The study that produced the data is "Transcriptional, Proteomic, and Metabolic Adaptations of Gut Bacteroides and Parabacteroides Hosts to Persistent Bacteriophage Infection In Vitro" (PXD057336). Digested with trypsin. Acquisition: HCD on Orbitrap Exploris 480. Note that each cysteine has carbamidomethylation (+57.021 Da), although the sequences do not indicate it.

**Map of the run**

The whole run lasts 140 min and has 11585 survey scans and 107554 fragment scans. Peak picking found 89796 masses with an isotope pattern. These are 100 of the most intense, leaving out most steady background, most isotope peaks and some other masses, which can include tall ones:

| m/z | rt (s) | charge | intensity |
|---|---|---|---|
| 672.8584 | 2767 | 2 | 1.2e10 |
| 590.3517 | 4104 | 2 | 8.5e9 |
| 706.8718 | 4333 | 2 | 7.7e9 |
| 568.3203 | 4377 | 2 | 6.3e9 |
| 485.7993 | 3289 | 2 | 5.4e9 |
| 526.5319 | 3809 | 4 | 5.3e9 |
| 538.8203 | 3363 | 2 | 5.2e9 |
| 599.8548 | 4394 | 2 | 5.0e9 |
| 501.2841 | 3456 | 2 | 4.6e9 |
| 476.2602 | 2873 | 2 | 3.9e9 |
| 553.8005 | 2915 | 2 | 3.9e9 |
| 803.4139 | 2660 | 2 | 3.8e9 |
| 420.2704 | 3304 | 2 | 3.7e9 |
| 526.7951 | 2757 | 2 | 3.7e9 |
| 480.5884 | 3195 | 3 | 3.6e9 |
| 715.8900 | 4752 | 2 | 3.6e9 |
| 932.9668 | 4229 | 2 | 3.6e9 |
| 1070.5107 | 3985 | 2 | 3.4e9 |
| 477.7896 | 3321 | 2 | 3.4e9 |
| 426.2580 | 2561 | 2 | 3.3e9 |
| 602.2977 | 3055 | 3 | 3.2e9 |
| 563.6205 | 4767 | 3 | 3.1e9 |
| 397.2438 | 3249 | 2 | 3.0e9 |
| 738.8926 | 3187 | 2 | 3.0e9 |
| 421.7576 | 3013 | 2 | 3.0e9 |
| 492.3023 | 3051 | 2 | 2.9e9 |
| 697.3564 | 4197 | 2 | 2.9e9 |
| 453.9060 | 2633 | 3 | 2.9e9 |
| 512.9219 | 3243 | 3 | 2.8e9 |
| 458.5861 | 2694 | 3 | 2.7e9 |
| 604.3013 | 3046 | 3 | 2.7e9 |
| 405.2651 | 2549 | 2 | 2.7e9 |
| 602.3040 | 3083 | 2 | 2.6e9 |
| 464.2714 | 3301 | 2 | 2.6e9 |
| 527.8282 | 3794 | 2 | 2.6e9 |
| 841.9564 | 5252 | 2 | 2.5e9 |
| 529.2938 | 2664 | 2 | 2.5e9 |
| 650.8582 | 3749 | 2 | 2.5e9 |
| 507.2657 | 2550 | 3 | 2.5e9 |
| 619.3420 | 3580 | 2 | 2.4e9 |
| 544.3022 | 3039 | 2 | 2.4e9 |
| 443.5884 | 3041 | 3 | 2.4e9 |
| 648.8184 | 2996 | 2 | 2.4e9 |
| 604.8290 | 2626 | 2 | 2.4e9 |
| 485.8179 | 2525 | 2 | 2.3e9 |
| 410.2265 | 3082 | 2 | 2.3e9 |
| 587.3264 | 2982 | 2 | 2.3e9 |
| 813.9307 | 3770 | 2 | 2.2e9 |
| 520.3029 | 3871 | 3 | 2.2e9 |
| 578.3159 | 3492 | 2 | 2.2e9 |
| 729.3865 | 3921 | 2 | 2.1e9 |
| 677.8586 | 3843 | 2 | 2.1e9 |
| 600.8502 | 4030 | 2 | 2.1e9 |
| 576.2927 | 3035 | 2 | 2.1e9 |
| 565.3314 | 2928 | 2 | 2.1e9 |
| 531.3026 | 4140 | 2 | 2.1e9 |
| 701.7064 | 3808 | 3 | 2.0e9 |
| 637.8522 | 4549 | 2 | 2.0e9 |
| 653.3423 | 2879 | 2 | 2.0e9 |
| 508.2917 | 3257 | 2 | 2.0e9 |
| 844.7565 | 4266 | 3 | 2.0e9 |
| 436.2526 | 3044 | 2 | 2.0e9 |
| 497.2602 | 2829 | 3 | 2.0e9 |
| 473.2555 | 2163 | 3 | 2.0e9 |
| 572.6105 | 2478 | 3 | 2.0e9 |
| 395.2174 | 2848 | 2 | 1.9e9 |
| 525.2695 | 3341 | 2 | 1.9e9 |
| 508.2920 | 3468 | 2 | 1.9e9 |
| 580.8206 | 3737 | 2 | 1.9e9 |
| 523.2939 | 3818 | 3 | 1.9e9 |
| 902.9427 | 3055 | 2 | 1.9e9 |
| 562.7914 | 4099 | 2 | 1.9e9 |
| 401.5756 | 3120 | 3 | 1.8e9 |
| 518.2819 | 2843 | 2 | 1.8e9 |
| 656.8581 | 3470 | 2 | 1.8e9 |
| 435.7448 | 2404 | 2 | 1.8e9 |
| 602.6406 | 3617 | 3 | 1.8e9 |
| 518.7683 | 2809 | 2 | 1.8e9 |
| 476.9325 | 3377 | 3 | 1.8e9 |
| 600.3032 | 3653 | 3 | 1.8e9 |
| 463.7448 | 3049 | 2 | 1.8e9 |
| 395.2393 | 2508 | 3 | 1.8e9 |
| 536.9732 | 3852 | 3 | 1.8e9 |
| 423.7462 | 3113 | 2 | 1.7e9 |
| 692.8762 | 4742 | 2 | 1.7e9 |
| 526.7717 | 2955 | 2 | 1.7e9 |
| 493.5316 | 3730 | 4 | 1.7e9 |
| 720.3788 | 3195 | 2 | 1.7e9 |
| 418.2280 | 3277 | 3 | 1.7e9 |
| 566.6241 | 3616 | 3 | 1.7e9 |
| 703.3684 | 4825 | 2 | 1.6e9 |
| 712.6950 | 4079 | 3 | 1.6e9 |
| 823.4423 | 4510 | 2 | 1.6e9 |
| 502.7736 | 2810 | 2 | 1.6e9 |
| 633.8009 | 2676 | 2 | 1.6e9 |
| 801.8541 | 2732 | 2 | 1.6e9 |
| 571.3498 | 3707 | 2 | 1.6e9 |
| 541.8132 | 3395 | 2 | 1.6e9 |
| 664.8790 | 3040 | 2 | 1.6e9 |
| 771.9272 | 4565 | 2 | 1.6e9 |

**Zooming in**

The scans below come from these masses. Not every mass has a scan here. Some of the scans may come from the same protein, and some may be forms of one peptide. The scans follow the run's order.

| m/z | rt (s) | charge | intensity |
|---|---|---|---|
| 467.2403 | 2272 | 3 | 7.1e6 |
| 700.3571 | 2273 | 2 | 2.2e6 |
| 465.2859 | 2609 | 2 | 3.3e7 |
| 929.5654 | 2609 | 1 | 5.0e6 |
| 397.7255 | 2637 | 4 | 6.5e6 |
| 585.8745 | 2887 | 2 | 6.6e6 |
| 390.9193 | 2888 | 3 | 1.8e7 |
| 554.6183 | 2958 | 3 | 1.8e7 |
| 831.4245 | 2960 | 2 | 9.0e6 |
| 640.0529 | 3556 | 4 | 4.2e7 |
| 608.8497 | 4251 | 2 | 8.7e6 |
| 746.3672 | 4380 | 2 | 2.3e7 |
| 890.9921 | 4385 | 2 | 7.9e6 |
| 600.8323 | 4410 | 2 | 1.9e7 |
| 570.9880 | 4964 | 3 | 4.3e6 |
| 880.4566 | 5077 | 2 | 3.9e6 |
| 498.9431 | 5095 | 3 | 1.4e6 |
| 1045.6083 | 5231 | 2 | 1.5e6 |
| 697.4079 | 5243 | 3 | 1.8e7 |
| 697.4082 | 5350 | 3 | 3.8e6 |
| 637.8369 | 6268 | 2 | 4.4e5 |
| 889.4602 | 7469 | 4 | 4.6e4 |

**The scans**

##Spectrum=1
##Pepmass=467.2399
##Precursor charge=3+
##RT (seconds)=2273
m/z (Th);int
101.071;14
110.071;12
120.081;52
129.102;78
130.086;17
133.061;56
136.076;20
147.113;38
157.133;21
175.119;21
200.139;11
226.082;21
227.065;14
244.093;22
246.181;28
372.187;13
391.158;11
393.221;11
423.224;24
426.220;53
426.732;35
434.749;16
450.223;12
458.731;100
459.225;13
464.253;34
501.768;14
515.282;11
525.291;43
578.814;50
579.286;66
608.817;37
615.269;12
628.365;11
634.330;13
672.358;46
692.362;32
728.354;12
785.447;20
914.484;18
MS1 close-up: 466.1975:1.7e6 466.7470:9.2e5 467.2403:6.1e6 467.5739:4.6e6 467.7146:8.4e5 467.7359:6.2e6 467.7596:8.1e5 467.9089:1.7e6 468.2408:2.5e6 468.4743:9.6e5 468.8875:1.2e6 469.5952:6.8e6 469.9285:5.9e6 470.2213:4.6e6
Fragment ions:
y1	175.119
y3	426.220
y4	525.291
y5	672.358
y6	785.447
y6^2+	393.221
y7	914.484
y10^2+	578.814
b2	244.093
b6	615.269
b7	728.354
y11-17^2+	634.330
b2-18	226.082
b2-17	227.065
int GGKE	372.187
imm(Q)	101.071
imm(H)	110.071
imm(F)	120.081
Sequence: DQGGKEIFVNHR
Confidence in the match: 0.99
Other possibilities: none found

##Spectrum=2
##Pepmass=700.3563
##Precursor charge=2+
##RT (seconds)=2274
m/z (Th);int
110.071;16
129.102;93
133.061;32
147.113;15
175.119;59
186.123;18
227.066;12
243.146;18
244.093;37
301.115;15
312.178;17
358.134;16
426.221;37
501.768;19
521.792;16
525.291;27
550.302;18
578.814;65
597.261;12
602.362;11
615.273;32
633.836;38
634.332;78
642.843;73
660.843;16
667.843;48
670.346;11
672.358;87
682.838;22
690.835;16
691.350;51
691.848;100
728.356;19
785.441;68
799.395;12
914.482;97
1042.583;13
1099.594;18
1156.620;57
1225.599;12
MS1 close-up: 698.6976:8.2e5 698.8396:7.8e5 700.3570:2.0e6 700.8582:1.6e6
Same neutral mass as scan 1, at another charge and at about the same time. The peaks in common include scan 1's b7, y1, y3, y4, y5, y6, y7 and y10^2+.
Fragment ions:
y1	175.119
y2	312.178
y3	426.221
y4	525.291
y5	672.358
y6	785.441
y7	914.482
y8	1042.583
y8^2+	521.792
y9	1099.594
y9^2+	550.302
y10	1156.620
y10^2+	578.814
y11^2+	642.843
b2	244.093
b3	301.115
b4	358.134
b6	615.273
b7	728.356
b11	1225.599
y11-18^2+	633.836
y11-17^2+	634.332
b2-17	227.066
b6-18	597.261
precursor-18^2+	691.350
precursor-17^2+	691.848
int GK	186.123
int GGK	243.146
imm(H)	110.071
Sequence: DQGGKEIFVNHR
Confidence in the match: 0.99
Other possibilities: none found

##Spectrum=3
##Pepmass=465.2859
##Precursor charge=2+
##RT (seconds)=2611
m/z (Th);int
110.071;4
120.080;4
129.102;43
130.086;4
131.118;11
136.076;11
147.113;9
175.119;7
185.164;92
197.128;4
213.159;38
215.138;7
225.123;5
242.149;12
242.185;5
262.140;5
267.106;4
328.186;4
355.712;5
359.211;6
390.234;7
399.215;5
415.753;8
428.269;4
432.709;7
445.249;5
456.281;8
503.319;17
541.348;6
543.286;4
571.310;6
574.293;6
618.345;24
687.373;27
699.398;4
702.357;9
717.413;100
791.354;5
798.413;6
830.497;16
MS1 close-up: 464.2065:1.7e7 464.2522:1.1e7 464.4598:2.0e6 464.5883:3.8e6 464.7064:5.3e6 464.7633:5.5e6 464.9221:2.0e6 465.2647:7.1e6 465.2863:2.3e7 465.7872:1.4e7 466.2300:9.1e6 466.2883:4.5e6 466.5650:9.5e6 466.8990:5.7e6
Fragment ions:
y1	147.113
y2	262.140
y3	390.234
y4	503.319
y5	618.345
y6	717.413
y6^2+	359.211
y7	830.497
y7^2+	415.753
b2	213.159
y1-18	129.102
y1-17	130.086
y6-18	699.398
a2	185.164
precursor-18^2+	456.281
int LK	242.185
int IVD	328.186
Sequence: VIVDLKDK
Confidence in the match: 0.99
Other possibilities: none found

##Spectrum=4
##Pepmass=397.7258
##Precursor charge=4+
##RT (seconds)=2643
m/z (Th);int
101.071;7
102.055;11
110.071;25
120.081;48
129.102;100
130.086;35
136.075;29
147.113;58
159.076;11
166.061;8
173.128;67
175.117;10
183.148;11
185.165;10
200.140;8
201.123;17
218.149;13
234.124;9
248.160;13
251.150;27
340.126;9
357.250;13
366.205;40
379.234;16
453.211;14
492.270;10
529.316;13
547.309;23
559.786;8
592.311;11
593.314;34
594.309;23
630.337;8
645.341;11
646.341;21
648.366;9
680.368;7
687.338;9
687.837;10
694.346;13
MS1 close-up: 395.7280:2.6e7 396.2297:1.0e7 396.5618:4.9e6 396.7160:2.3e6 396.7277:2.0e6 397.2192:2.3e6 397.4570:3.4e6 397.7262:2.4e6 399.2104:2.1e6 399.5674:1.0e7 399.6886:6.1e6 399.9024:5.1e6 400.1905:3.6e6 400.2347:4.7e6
Fragment ions:
y1	147.113
y3	357.250
y10^3+	379.234
y13^3+	492.270
b2	251.150
b4	453.211
b10^2+	559.786
y1-18	129.102
y1-17	130.086
int HSD	340.126
imm(E)	102.055
imm(H)	110.071
Sequence: LHSDLKGEHTLPIK
Confidence in the match: 0.90
Other possibilities: none found

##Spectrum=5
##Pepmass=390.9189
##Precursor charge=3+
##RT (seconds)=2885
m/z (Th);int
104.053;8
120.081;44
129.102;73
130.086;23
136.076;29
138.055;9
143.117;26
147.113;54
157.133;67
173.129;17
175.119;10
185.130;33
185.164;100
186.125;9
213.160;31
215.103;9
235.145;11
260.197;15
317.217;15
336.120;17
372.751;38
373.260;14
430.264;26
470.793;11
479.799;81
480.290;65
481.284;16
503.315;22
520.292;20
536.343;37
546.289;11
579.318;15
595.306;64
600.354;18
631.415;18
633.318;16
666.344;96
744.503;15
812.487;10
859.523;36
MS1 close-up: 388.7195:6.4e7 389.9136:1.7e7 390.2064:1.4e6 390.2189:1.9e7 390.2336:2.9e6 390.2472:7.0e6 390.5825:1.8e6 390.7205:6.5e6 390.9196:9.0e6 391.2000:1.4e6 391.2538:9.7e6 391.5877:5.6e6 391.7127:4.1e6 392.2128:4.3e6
Relative to scan 3, this peptide measures about 241.18 Da heavier. The peaks in common include that scan's b2 and y1. Moved by the same mass, divided by the ion's charge: scan 3's y2 to 503.315 (y4 here), y3 to 631.415 (y5 here), y4 to 744.503 (y6 here), y5 to 859.523 (y7 here), y6^2+ to 479.799 (y8^2+ here).
Fragment ions:
y1	147.113
y2	260.197
y4	503.315
y5	631.415
y6	744.503
y6^2+	372.751
y7	859.523
y7^2+	430.264
y8^2+	479.799
y9^2+	536.343
b2	213.160
y1-18	129.102
y1-17	130.086
y8-18^2+	470.793
a2	185.164
int VD	215.103
Sequence: VIVDLKDKIK
Confidence in the match: 0.99
Other possibilities: none found

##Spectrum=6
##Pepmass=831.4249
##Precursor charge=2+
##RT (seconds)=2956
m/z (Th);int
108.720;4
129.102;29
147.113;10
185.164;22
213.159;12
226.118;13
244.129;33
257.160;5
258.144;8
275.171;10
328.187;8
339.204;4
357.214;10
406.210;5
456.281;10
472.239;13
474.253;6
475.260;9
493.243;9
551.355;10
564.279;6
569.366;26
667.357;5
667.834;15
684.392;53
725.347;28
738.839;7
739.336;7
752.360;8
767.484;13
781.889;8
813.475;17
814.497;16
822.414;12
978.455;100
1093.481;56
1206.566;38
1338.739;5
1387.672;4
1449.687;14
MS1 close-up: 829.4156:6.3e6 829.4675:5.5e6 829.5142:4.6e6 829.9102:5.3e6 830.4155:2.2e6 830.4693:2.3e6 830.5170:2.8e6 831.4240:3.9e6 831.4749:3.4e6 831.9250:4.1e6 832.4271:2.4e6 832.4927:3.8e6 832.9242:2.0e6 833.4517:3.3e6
Fragment ions:
y1	147.113
y2	275.171
y3	406.210
y4	493.243
y5	564.279
y7	752.360
y9	978.455
y10	1093.481
y11	1206.566
y12^2+	667.834
y13	1449.687
y13^2+	725.347
y14^2+	781.889
b2	213.159
b3	328.187
b4	456.281
b5	569.366
b6	684.392
b13	1387.672
y1-18	129.102
y2-18	257.160
y2-17	258.144
b5-18	551.355
a2	185.164
precursor-18^2+	822.414
int DK	244.129
int IDK	357.214
int DKLD	472.239
Sequence: VIDKLDPESTASMQK
Confidence in the match: 0.99
Other possibilities: none found

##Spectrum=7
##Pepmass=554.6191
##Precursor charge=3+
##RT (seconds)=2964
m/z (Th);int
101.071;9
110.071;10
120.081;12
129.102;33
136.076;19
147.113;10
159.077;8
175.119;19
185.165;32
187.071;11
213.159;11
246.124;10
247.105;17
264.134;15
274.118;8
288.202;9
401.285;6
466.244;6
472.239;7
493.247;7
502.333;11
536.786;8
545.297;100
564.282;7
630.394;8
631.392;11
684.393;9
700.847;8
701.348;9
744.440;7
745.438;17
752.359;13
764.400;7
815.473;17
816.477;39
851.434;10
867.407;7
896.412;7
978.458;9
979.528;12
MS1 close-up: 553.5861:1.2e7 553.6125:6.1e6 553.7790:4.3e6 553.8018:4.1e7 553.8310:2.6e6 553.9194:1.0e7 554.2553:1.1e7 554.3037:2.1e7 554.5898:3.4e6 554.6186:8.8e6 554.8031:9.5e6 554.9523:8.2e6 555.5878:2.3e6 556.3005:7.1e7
Same neutral mass as scan 6, in a different charge state and at about the same time. Shared peaks include that scan's b2, b6, y1, y4, y5, y7 and y9.
Fragment ions:
y1	147.113
y4	493.247
y5	564.282
y7	752.359
y9	978.458
b2	213.159
b6	684.393
y1-18	129.102
a2	185.165
imm(Q)	101.071
Sequence: VIDKLDPESTASMQK
Confidence in the match: 0.90
Other possibilities: none found
Another precursor seems to contribute: QYANQTLLR, charge 2, m/z 553.80; its peaks: y1 175.119, y2 288.202, y3 401.285, y4 502.333, y5 630.394, y6 744.440, y7 815.473

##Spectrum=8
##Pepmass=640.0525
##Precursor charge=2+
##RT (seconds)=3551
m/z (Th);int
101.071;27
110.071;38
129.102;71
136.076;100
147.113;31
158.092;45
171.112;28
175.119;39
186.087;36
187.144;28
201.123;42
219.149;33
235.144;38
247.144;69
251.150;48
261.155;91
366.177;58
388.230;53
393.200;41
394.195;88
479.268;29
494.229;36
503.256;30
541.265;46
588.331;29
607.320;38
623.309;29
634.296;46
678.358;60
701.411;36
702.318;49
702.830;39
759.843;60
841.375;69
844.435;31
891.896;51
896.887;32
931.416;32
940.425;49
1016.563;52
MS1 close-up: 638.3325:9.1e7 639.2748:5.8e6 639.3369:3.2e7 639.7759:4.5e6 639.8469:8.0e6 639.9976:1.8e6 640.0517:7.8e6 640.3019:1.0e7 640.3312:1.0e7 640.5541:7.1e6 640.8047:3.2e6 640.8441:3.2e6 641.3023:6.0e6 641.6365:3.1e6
Fragment ions: no assignments
Sequence: no confident match
Seems to contain ions of: LHDIQAPTYDCNREPIMDVNR, charge 4, m/z 640.05; its peaks: y1 175.119, b2 251.150, b3 366.177, y3 388.230, y4 503.256, b5 607.320, y5 634.296, b6 678.358, y7 844.435

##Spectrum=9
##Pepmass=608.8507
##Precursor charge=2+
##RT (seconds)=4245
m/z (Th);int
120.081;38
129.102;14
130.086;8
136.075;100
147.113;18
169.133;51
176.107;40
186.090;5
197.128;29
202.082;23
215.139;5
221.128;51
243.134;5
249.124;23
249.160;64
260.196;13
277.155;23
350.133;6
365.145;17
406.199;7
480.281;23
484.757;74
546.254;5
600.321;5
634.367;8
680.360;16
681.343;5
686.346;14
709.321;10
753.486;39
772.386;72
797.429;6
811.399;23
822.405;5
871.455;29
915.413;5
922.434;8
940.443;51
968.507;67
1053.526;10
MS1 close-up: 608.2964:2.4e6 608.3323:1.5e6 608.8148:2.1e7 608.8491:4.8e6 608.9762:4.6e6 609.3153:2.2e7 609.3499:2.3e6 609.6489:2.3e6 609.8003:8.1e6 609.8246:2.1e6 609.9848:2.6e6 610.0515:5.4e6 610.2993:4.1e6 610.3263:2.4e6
Fragment ions:
y1	147.113
y7	753.486
b2	202.082
b3	365.145
y1-18	129.102
y1-17	130.086
imm(Y)	136.075
Sequence: SNYVPPIVLSK
Confidence in the match: 0.90
Other possibilities: none found
Another precursor seems to contribute: YLEMAEGYIK, charge 2, m/z 608.80; its peaks: y2 260.196, b2 277.155, b3 406.199, y4 480.281, y6 680.360, y7 811.399, y8 940.443, y9 1053.526

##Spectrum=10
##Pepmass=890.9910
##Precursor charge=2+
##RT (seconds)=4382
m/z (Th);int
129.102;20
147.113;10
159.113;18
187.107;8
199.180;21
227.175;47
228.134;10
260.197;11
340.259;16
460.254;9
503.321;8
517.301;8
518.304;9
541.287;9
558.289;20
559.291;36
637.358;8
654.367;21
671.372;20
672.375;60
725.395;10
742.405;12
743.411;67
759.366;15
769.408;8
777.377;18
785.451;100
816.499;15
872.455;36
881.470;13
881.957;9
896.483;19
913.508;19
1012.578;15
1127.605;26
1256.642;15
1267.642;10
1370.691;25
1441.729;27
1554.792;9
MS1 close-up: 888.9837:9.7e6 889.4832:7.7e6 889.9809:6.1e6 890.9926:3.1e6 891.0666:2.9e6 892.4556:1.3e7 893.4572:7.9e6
Fragment ions:
y1	147.113
y2	260.197
y5	503.321
y8	785.451
y9	913.508
y10	1012.578
y11	1127.605
y12	1256.642
y13	1370.691
y14	1441.729
b2	227.175
b3	340.259
b7	769.408
y1-18	129.102
y7-17	671.372
y9-17	896.483
b6-17	637.358
a2	199.180
int SV-28	159.113
int SV	187.107
int VQ	228.134
Sequence: LLIANEDVQPGQGSVLK
Confidence in the match: 0.99
Other possibilities: none found

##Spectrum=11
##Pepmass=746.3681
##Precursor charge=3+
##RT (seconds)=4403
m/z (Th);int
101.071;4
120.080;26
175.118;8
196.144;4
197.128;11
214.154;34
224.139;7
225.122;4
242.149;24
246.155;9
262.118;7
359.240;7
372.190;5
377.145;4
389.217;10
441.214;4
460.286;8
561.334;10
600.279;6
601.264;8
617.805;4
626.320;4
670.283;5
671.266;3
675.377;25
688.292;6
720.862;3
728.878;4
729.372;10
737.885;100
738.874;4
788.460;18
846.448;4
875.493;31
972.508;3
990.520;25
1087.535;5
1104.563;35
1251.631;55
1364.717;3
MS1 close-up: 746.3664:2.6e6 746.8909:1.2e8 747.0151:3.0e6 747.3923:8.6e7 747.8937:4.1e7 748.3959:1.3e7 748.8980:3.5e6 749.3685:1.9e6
Fragment ions: no assignments
Sequence: unknown
Seems to contain ions of: QLFNDSLNTTLAR, charge 2, m/z 746.89; its peaks: y1 175.118, b2 242.149, y2 246.155, y3 359.240, b3 389.217, y4 460.286, y5 561.334, y6 675.377, y7 788.460, y8 875.493, y9 990.520, y10 1104.563, y11 1251.631, y12 1364.717

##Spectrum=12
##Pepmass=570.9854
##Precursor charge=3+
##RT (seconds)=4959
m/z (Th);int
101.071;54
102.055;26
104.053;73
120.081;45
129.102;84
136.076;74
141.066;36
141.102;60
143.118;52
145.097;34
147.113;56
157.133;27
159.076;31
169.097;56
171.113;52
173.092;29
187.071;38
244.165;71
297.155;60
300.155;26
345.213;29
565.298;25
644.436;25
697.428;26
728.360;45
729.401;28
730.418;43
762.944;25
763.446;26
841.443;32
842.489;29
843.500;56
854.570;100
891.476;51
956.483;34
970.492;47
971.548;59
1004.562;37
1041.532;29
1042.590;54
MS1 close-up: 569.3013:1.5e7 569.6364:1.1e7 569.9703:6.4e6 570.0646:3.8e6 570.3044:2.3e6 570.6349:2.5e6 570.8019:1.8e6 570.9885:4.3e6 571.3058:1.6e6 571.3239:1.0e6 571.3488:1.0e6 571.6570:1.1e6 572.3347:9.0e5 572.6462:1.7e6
Fragment ions:
y1	147.113
y6	644.436
y8	854.570
y13^2+	697.428
y14^2+	762.944
b2	187.071
y1-18	129.102
a2	159.076
imm(M)	104.053
y14^2+ 13C	763.446
Sequence: ADMTTSHIPIVLLTAK
Confidence in the match: 0.90
Other possibilities: none found

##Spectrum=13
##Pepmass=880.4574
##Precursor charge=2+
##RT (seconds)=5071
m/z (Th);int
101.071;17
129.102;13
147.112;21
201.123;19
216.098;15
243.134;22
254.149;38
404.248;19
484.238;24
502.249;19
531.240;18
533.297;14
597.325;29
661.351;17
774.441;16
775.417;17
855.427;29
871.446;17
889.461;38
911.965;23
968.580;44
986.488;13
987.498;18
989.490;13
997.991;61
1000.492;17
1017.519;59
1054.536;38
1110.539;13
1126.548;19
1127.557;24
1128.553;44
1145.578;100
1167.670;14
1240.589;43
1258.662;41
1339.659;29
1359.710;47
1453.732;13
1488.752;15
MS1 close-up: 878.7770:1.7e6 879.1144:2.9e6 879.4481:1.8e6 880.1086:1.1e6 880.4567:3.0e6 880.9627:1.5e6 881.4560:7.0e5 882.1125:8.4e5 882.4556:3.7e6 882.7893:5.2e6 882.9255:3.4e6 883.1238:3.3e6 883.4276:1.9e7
Fragment ions:
y1	147.112
y4	404.248
y5	533.297
y6	661.351
y7	774.441
y8	889.461
y9	1017.519
y10	1145.578
y11	1258.662
y12	1359.710
y13	1488.752
b5	502.249
b8	871.446
y1-18	129.102
y9-17	1000.492
y10-17	1128.553
b3-18	254.149
b5-18	484.238
b6-18	597.325
int LE	243.134
imm(Q)	101.071
Sequence: GTLETIQQDLQESGIK
Confidence in the match: 0.99
Other possibilities: none found
Another precursor seems to contribute: LSDSQLGDLGEALVNSTYSQKQER, charge 3, m/z 880.10; its peaks: b2 201.123, b5 531.240, y9 1126.548, y10 1240.589, y11 1339.659

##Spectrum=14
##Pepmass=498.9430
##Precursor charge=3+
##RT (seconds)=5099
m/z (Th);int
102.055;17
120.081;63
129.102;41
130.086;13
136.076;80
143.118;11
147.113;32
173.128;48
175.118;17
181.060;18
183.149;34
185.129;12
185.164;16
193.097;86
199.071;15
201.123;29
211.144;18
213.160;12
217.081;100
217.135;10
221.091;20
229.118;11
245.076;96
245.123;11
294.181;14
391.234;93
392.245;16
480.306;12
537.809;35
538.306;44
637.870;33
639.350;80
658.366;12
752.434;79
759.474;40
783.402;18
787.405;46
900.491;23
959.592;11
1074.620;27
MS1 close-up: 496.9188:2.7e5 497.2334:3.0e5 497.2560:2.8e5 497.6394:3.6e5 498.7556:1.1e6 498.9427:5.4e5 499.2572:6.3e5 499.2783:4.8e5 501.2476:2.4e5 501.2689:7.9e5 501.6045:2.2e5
Fragment ions:
y1	175.118
y6	759.474
y8	959.592
y8^2+	480.306
y9	1074.620
y9^2+	537.809
y11^2+	637.870
b2	221.091
a2	193.097
imm(E)	102.055
imm(Y)	136.076
Sequence: GYSIDSITELIKR
Confidence in the match: 0.90
Other possibilities: none found
Another precursor seems to contribute: DEITFPFK, charge 2, m/z 498.75; its peaks: y1 147.113, b2 245.076, y2 294.181, y3 391.234, y4 538.306, y5 639.350, y6 752.434

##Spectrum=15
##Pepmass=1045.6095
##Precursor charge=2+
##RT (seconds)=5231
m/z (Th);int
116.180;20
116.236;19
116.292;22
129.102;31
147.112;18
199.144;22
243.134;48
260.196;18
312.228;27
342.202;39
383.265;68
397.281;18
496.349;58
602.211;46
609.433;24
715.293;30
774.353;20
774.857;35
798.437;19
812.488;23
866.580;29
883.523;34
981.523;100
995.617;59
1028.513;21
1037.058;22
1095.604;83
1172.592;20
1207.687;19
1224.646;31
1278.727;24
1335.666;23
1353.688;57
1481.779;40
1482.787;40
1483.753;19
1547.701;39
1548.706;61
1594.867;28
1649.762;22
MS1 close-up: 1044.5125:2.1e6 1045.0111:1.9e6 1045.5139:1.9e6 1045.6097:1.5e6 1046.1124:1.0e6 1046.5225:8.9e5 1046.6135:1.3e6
Fragment ions:
y1	147.112
y2	260.196
y7	812.488
y8	883.523
y10	1095.604
y11	1224.646
y12	1353.688
y13	1481.779
y14	1594.867
b2	199.144
b3	312.228
b4	383.265
b5	496.349
b6	609.433
b9	995.617
b11	1207.687
b12	1278.727
y1-18	129.102
y9-17	981.523
y12-18	1335.666
int VLAI	397.281
y13 13C	1482.787
Sequence: VVLAILKEEPDAPVEQVIK
Confidence in the match: 0.99
Other possibilities: none found

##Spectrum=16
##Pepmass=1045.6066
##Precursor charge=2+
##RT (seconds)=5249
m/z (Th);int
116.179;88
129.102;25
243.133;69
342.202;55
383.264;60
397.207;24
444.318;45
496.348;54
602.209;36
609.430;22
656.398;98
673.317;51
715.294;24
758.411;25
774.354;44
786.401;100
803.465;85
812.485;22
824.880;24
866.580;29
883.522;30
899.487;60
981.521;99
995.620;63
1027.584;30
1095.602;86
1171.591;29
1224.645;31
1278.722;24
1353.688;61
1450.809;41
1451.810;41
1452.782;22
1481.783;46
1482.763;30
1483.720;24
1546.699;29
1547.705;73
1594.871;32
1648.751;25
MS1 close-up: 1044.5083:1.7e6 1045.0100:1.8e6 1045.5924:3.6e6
Same precursor as scan 15 and at about the same time. Shared peaks include scan 15's b12, y7, y8, y10, y11, y12, y13 and y14.
Fragment ions:
y7	812.485
y8	883.522
y10	1095.602
y11	1224.645
y12	1353.688
y13	1481.783
y14	1594.871
b4	383.264
b5	496.348
b6	609.430
b9	995.620
b12	1278.722
y1-18	129.102
y9-17	981.521
int APVE	397.207
Sequence: VVLAILKEEPDAPVEQVIK
Confidence in the match: 0.90
Other possibilities: none found

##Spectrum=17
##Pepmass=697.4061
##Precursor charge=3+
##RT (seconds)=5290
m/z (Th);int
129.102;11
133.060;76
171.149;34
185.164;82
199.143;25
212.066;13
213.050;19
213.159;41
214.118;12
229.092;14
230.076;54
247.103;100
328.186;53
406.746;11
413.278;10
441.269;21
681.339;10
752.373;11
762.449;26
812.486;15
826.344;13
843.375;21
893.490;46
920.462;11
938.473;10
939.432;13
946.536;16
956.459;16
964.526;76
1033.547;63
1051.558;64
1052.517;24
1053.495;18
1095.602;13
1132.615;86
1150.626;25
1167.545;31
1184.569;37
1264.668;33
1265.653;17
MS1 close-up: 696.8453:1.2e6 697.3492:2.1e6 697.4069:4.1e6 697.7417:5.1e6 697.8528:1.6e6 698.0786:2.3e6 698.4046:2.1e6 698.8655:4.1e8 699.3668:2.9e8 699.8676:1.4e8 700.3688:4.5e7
Same neutral mass as scan 15, in a different charge state. Shared peaks include scan 15's b2, y7 and y10.
Fragment ions:
y7	812.486
y7^2+	406.746
y10	1095.602
y17^2+	946.536
b2	199.143
y1-18	129.102
a2	171.149
Sequence: VVLAILKEEPDAPVEQVIK
Confidence in the match: 0.60
Other possibilities: something unlisted (0.40)

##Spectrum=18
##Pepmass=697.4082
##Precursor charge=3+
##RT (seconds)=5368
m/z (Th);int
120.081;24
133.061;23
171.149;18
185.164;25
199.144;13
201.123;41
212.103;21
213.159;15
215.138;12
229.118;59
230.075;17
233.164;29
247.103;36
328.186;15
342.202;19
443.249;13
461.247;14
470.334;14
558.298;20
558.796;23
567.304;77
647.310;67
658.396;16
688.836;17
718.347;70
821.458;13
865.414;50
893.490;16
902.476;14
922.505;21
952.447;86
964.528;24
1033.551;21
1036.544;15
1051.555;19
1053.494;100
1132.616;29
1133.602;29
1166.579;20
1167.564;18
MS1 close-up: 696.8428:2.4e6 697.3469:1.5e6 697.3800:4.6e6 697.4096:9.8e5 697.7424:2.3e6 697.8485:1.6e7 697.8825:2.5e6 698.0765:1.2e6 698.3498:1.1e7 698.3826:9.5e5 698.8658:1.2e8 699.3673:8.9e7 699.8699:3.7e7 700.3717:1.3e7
Fragment ions:
b2	199.144
a2	171.149
Sequence: VVLAILKEEPDAPVEQVIK
Confidence in the match: 0.60
Other possibilities: something unlisted (0.40)
Another precursor seems to contribute: LFPNTYGMPLIK, charge 2, m/z 697.38; its peaks: y4 470.334, y6 658.396, y7 821.458, y8 922.505, y9 1036.544, y10 1133.602

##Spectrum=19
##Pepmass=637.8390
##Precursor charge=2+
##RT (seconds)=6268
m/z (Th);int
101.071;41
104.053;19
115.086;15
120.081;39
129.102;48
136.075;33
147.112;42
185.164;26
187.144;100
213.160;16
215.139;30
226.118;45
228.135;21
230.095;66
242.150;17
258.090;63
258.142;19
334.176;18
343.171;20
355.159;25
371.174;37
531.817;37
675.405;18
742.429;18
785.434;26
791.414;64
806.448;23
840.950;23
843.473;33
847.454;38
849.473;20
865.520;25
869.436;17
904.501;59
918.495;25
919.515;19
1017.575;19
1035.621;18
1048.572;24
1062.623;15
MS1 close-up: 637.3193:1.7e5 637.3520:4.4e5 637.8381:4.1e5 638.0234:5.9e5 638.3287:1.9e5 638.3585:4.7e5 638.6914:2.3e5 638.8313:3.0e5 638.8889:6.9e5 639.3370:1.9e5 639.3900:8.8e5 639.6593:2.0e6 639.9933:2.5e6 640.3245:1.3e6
Fragment ions: no assignments
Sequence: unidentified

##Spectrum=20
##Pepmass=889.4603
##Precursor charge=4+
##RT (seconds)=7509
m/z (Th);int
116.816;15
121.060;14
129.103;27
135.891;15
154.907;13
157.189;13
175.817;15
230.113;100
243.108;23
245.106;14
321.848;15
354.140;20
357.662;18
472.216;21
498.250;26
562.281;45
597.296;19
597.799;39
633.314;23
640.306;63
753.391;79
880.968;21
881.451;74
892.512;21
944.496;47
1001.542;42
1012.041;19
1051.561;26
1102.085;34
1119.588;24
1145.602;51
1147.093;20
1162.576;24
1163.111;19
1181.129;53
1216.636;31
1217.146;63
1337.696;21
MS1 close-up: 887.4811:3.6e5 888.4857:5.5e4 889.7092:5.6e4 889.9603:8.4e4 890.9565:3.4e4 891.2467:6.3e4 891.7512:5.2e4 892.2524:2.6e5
Fragment ions: no assignments
Sequence: none found

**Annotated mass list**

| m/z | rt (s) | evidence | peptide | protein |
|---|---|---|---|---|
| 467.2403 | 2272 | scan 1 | DQGGKEIFVNHR | histidine kinase (A0A415N8R8) |
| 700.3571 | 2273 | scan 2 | DQGGKEIFVNHR | histidine kinase (A0A415N8R8) |
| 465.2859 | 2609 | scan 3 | VIVDLKDK | ruvA |
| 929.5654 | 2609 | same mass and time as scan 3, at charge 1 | VIVDLKDK | ruvA |
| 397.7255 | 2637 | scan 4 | LHSDLKGEHTLPIK | 2-dehydropantoate 2-reductase (A0A3E4KVS4) |
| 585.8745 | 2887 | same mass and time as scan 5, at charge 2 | VIVDLKDKIK | ruvA |
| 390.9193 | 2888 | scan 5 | VIVDLKDKIK | ruvA |
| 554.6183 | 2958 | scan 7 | VIDKLDPESTASMQK | 2-dehydropantoate 2-reductase (A0A3E4KVS4) |
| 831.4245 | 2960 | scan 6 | VIDKLDPESTASMQK | 2-dehydropantoate 2-reductase (A0A3E4KVS4) |
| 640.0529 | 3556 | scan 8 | not assigned | - |
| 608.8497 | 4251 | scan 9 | SNYVPPIVLSK | histidine kinase (A0A415N8R8) |
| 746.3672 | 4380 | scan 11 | not assigned | - |
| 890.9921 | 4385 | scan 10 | LLIANEDVQPGQGSVLK | histidine kinase (A0A415N8R8) |
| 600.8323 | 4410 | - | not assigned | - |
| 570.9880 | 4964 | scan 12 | ADMTTSHIPIVLLTAK | histidine kinase (A0A415N8R8) |
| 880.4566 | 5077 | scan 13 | GTLETIQQDLQESGIK | 2-dehydropantoate 2-reductase (A0A3E4KVS4) |
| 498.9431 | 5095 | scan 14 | GYSIDSITELIKR | 2-dehydropantoate 2-reductase (A0A3E4KVS4) |
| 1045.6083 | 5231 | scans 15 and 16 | VVLAILKEEPDAPVEQVIK | ruvA |
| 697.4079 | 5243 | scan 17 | VVLAILKEEPDAPVEQVIK (uncertain) | ruvA, if the peptide is right |
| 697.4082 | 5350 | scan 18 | VVLAILKEEPDAPVEQVIK (uncertain) | ruvA, if the peptide is right |
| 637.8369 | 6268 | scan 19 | not assigned | - |
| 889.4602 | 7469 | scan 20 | not assigned | - |

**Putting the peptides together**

- Scans 1, 2, 9, 10 and 12: 4 peptides of histidine kinase (DWX27_08410, A0A415N8R8, Bacteroides intestinalis). These scans cover residues 580-591, 780-807 and 1286-1301 of its 1482 residues.
- Scans 3, 5, 15 and 16: 3 peptides of Holliday junction branch migration complex subunit RuvA (ruvA, A0A415N7H5, Bacteroides intestinalis). These scans cover residues 123-132 and 177-195 of its 201 residues. Scans 17 and 18 may belong here too.
- Scans 4, 6, 7, 13 and 14: 4 peptides of 2-dehydropantoate 2-reductase (DWZ32_17465, A0A3E4KVS4, Bacteroides intestinalis). These scans cover residues 50-63, 83-95, 164-179 and 253-267 of its 307 residues.